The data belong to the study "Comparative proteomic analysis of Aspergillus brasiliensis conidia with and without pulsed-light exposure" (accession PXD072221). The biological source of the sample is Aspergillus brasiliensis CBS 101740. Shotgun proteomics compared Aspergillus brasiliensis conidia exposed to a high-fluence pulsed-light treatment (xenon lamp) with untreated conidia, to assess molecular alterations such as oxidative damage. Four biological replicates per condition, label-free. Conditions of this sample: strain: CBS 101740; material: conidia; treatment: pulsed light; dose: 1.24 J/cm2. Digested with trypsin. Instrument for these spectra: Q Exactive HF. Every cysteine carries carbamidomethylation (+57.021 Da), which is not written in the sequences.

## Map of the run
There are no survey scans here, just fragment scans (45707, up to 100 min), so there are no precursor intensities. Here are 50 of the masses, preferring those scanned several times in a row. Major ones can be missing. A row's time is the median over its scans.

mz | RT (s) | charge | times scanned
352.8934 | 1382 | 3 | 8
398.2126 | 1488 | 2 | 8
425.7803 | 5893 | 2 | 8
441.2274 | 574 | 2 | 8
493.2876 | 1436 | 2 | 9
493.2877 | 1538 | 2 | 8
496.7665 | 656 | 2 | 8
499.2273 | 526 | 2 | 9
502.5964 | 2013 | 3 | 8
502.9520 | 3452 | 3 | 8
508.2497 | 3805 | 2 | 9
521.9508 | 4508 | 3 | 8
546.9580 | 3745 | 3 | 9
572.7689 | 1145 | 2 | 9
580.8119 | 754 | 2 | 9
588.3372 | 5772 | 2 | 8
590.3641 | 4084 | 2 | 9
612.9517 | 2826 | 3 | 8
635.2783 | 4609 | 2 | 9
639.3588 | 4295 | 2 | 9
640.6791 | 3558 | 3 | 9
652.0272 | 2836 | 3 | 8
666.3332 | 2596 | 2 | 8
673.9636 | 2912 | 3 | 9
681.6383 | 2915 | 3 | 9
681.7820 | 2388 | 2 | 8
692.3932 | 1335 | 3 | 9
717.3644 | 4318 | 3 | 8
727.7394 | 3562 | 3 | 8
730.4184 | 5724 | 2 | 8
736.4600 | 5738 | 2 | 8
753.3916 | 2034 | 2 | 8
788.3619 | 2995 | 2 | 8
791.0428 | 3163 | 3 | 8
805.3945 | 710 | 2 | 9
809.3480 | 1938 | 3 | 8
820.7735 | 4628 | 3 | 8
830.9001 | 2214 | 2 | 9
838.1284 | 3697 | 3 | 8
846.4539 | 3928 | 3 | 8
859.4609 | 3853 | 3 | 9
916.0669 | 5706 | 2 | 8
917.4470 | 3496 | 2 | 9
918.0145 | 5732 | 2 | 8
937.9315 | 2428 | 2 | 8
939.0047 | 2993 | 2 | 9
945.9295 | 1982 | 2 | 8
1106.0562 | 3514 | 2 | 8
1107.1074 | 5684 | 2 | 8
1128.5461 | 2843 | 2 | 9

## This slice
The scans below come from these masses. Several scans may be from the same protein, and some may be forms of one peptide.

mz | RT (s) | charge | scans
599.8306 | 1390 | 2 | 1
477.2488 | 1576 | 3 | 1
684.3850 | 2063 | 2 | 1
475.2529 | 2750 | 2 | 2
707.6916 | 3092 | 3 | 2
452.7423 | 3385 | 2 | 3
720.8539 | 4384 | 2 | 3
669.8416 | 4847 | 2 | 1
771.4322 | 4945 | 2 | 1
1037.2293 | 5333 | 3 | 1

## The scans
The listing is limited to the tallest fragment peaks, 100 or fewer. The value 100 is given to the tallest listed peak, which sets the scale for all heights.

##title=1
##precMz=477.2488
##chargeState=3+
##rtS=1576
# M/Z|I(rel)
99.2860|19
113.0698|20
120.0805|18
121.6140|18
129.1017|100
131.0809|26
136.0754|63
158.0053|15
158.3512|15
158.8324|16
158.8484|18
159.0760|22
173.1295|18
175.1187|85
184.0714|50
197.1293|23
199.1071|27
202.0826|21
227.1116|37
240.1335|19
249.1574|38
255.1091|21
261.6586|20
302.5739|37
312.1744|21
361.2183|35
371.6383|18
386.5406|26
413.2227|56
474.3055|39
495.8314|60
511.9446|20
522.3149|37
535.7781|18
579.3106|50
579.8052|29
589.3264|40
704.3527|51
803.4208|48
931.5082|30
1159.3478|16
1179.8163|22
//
Peak assignments: {"y1 +R": 175.12, "y3 +VS": 361.22, "y4 +L": 474.31, "y5 +D": 589.33, "y6 +D": 704.35, "y7 +V": 803.42, "y8 +K": 931.51, "y10 2+ +PE": 579.31, "b3 +GGS": 202.08, "b3-H2O": 184.07, "b4-H2O": 255.11}
Interpretation: GGSAPEKVDDLVSR
ID confidence: confident, 99%
Alternatives: none in contention

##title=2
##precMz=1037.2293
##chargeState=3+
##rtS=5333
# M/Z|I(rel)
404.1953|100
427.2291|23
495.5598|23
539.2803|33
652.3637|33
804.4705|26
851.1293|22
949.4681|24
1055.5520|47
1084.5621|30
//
Peak assignments: {"y19 2+": 1084.56, "b4": 427.23}
Interpretation: NLQAITSIVPDLTEDLLSSVDQPLEIRK with an M+2 precursor
ID confidence: possible, 45%
Alternatives: N[Deamidated]LQAITSIVPDLTEDLLSSVDQPLEIRK with an M+1 precursor (unlikely, 5%)
Either deamidation, or the instrument picked a heavier isotope.

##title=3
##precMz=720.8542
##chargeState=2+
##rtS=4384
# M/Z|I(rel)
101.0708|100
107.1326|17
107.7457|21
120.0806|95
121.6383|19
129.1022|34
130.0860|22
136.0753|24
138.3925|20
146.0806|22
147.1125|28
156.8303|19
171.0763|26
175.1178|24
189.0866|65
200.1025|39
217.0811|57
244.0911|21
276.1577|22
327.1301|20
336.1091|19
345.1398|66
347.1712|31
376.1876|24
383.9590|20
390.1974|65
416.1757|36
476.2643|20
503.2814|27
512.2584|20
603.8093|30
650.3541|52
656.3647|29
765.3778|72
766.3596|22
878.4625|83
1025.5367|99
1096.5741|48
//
Peak assignments: {"y1 +K": 147.11, "y2 +E": 276.16, "y3 +N": 390.20, "y4 +L": 503.28, "y5 +F": 650.35, "y6 +D": 765.38, "y7 +I": 878.46, "y8 +F": 1025.54, "y9 +A": 1096.57, "b2 +SE": 217.08, "b3 +Q": 345.14, "b4 +A": 416.18, "y1-H2O": 129.10, "y1-NH3": 130.09, "y10-H2O 2+": 603.81, "b3-H2O": 327.13, "a2": 189.09, "int(QA)": 200.10, "int(NE)": 244.09, "int(QAF)": 347.17, "int(FID)": 376.19, "immonium Q": 101.07, "immonium F": 120.08}
Interpretation: SEQAFIDFLNEK
ID confidence: confident, 99%
Alternatives: none in contention

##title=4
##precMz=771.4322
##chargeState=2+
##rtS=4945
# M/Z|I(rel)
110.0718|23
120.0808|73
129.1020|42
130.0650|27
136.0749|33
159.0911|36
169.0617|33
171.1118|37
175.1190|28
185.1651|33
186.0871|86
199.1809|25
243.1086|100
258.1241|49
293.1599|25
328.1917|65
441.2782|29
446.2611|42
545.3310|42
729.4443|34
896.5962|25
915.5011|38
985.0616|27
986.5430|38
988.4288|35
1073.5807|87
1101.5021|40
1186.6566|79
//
Peak assignments: {"y4": 446.26, "y5 +V": 545.33, "y7 +AL": 729.44, "y9 +AD": 915.50, "y10 +A": 986.54, "y11 +S": 1073.58, "y12 +L": 1186.66, "b2 +GQ": 186.09, "b3 +G": 243.11, "y1-H2O": 129.10, "b2-NH3": 169.06, "int(GI)": 171.11}
Interpretation: GQGILSAADALVEGLK
ID confidence: confident, 99%
Alternatives: none in contention

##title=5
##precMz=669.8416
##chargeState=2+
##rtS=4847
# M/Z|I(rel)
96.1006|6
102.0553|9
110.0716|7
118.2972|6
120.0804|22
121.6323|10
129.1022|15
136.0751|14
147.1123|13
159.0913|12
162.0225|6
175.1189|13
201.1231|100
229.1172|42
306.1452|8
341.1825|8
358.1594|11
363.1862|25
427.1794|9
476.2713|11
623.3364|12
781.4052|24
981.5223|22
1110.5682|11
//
Peak assignments: {"y1 +K": 147.11, "y3 +SE": 363.19, "y4 +I": 476.27, "y5 +F": 623.34, "y7 +SA": 781.41, "y9 +SL": 981.52, "y10 +E": 1110.57, "b2 +DL": 229.12, "b3 +E": 358.16, "y1-H2O": 129.10, "b4-H2O": 427.18, "a2": 201.12, "int(SAF)": 306.15, "immonium E": 102.06, "immonium F": 120.08}
Interpretation: DLESLSAFISEK
ID confidence: confident, 99%
Alternatives: none in contention

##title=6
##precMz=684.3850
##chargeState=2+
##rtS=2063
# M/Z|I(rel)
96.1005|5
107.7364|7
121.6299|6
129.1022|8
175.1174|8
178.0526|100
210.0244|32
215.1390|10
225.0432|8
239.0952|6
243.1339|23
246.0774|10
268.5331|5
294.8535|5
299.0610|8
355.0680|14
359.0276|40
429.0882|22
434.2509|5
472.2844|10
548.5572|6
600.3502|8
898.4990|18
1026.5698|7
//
Peak assignments: {"y1 +R": 175.12, "y4 +PVT": 472.28, "y5 +Q": 600.35, "y8 +AQV": 898.50, "y9 +Q": 1026.57, "b2 +LE": 243.13, "a2": 215.14}
Interpretation: LEVQAQVQPVTR
ID confidence: confident, 99%
Alternatives: none in contention

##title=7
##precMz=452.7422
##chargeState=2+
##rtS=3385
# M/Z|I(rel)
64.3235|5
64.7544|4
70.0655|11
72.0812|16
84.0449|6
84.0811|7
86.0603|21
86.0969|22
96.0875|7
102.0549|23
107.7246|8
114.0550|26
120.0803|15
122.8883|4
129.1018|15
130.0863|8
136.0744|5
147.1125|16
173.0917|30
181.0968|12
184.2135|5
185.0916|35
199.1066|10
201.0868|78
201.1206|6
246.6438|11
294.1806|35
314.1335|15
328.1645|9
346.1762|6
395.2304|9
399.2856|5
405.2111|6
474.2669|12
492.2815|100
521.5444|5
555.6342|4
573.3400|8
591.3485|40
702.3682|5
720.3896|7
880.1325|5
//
Peak assignments: {"y1 +K": 147.11, "y2 +F": 294.18, "y3 +T": 395.23, "y4 +P": 492.28, "y4 2+": 246.64, "y5 +V": 591.35, "y6 +E": 720.39, "b1 +[Acetyl]-A": 114.06, "b2 +A": 185.09, "b3 +E": 314.13, "y1-H2O": 129.10, "y1-NH3": 130.09, "y4-H2O": 474.27, "y5-H2O": 573.34, "a1": 86.06, "int(AE-CO)": 173.09, "int(PT-H2O)": 181.10, "int(PT)": 199.11, "int(AE)": 201.09, "int(PTF-H2O)": 328.16, "int(PTF)": 346.18, "immonium P": 70.07, "immonium V": 72.08, "immonium E-H2O": 84.04, "immonium K-NH3": 84.08, "immonium E": 102.05, "immonium F": 120.08}
Interpretation: [Acetyl]-AAEVPTFK
ID confidence: confident, 99%
Alternatives: none in contention

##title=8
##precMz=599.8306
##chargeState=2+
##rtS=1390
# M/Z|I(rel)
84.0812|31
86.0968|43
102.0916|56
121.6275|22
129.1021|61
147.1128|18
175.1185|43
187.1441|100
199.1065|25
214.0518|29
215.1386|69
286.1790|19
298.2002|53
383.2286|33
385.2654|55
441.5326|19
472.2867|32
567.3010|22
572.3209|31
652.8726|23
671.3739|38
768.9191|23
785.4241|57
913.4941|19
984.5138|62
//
Peak assignments: {"y1 +R": 175.12, "y4 +SPI": 472.29, "y7 +AGA": 671.37, "y8 +N": 785.42, "y9 +Q": 913.49, "y10 +A": 984.51, "b2 +TL": 215.14, "b3 +A": 286.18, "a2": 187.14, "immonium L/I": 86.10}
Interpretation: TLAQNAGASPIR
ID confidence: confident, 99%
Alternatives: none in contention

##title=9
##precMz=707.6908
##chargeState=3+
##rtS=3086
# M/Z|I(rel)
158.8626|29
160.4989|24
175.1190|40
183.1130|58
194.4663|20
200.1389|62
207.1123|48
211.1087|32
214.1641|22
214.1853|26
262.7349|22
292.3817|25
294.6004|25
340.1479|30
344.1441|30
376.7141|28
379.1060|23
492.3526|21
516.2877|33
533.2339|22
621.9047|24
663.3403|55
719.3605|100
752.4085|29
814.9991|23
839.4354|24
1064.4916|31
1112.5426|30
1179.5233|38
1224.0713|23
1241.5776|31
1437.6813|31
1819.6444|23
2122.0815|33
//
Peak assignments: {"y1 +R": 175.12, "y5": 516.29, "y7 +HV": 752.41, "y7 2+": 376.71, "y8 +S": 839.44, "y11 +SDA": 1112.54, "y12 +E": 1241.58, "y14 +PV": 1437.68, "y14 2+": 719.36, "b2-NH3": 211.11, "b3-NH3": 340.15, "a2": 200.14, "int(EVD)": 344.14}
Interpretation: QVEVDLPVESDASHVANVGR
ID confidence: probable, 90%
Alternatives: none in contention

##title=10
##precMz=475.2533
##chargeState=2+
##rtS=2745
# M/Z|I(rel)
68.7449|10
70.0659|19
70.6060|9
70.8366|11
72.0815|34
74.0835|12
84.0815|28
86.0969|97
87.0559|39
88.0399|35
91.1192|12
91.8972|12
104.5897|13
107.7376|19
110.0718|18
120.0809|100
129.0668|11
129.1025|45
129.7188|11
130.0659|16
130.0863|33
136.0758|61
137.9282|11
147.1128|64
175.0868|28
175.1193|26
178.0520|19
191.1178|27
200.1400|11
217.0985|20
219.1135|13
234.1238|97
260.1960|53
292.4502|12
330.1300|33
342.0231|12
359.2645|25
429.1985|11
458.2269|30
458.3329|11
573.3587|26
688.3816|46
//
Peak assignments: {"y1 +K": 147.11, "y2 +L": 260.20, "y3 +V": 359.26, "y4 +V": 458.33, "y5 +D": 573.36, "y6 +D": 688.38, "y1-H2O": 129.10, "y1-NH3": 130.09, "a1": 87.06, "a2": 234.12, "int(DDV)": 330.13, "int(DDVV)": 429.20, "immonium V": 72.08, "immonium K-NH3": 84.08, "immonium L/I": 86.10, "immonium D": 88.04, "immonium F": 120.08}
Interpretation: NFDDVVLK
ID confidence: confident, 98%
Alternatives: none in contention

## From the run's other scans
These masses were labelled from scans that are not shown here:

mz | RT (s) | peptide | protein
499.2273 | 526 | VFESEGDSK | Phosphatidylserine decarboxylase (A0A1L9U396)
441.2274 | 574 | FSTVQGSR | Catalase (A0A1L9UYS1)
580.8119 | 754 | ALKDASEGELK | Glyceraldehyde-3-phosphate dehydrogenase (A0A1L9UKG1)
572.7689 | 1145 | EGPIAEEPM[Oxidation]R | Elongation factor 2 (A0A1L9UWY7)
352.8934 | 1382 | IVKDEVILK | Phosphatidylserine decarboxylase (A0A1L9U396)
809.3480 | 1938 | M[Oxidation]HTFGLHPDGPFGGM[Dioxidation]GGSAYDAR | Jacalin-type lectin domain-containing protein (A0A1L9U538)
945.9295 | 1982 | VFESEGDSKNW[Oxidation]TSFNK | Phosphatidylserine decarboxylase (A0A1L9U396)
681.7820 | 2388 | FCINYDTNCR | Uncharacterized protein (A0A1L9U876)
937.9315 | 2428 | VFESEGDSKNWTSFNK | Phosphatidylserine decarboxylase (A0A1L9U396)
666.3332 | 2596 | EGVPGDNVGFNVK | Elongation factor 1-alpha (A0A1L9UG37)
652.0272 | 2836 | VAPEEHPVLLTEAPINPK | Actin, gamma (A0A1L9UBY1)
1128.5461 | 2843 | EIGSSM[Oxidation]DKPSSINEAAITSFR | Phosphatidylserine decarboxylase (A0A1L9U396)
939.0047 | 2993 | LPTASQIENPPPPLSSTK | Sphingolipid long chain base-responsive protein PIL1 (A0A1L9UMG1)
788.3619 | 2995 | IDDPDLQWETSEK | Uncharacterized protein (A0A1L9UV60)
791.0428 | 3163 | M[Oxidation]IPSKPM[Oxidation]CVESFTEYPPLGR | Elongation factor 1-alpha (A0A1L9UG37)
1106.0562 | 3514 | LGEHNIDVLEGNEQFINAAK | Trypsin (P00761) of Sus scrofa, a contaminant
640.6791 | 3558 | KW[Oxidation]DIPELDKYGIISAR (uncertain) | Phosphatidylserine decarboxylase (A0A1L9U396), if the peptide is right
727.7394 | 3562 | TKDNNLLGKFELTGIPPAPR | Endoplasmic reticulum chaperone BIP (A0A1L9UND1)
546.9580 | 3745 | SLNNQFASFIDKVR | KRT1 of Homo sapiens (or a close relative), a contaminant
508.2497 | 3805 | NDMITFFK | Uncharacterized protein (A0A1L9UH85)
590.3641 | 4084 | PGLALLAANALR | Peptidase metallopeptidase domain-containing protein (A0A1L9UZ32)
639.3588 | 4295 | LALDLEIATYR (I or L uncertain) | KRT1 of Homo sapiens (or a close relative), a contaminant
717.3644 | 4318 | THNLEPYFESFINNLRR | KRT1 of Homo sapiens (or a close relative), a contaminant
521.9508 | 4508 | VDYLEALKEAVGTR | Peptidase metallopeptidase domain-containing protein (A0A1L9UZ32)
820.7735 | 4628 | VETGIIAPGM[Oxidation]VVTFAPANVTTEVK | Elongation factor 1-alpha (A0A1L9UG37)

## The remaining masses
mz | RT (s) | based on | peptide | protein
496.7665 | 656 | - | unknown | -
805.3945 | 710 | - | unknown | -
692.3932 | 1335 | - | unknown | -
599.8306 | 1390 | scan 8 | TLAQNAGASPIR | T-complex protein 1 subunit gamma (A0A1L9UWE8)
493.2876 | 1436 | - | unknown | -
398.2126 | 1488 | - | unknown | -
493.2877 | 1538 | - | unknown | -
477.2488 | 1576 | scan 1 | GGSAPEKVDDLVSR | protein disulfide-isomerase (A0A1L9U943)
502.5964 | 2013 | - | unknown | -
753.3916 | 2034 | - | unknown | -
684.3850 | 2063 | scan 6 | LEVQAQVQPVTR | RNA helicase (A0A1L9UIZ0)
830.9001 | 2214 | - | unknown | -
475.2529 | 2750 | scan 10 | NFDDVVLK | protein disulfide-isomerase (A0A1L9U943)
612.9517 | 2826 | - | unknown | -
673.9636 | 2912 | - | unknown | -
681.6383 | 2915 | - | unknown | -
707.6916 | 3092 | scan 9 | QVEVDLPVESDASHVANVGR | F-actin-capping protein subunit beta (A0A1L9UTT7)
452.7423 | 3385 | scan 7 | [Acetyl]-AAEVPTFK | GTP-binding nuclear protein (A0A1L9UNS6)
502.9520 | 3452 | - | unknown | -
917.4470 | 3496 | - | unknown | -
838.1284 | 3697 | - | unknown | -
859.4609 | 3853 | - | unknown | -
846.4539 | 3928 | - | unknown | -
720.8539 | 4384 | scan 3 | SEQAFIDFLNEK | protein disulfide-isomerase (A0A1L9U943)
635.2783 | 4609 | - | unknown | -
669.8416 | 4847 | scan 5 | DLESLSAFISEK | protein disulfide-isomerase (A0A1L9U943)
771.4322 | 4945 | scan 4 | GQGILSAADALVEGLK | RNA helicase (A0A1L9UIZ0)
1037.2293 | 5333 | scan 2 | NLQAITSIVPDLTEDLLSSVDQPLEIRK with an M+2 precursor (only a guess) | F-actin-capping protein subunit beta (A0A1L9UTT7), if the peptide is right
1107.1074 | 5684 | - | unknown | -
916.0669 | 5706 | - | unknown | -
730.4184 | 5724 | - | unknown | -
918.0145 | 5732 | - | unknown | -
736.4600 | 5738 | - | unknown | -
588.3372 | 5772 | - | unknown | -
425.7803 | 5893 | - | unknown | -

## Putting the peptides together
- Scans 1, 3, 5 and 10: 4 peptides of protein disulfide-isomerase (ASPBRDRAFT_58245, A0A1L9U943). These scans cover residues 28-35, 116-127, 237-248 and 328-341 of its 360 residues.
- Scans 4 and 6: 2 peptides of RNA helicase (ASPBRDRAFT_42964, A0A1L9UIZ0). These scans cover residues 100-115 and 1240-1251 of its 2213 residues.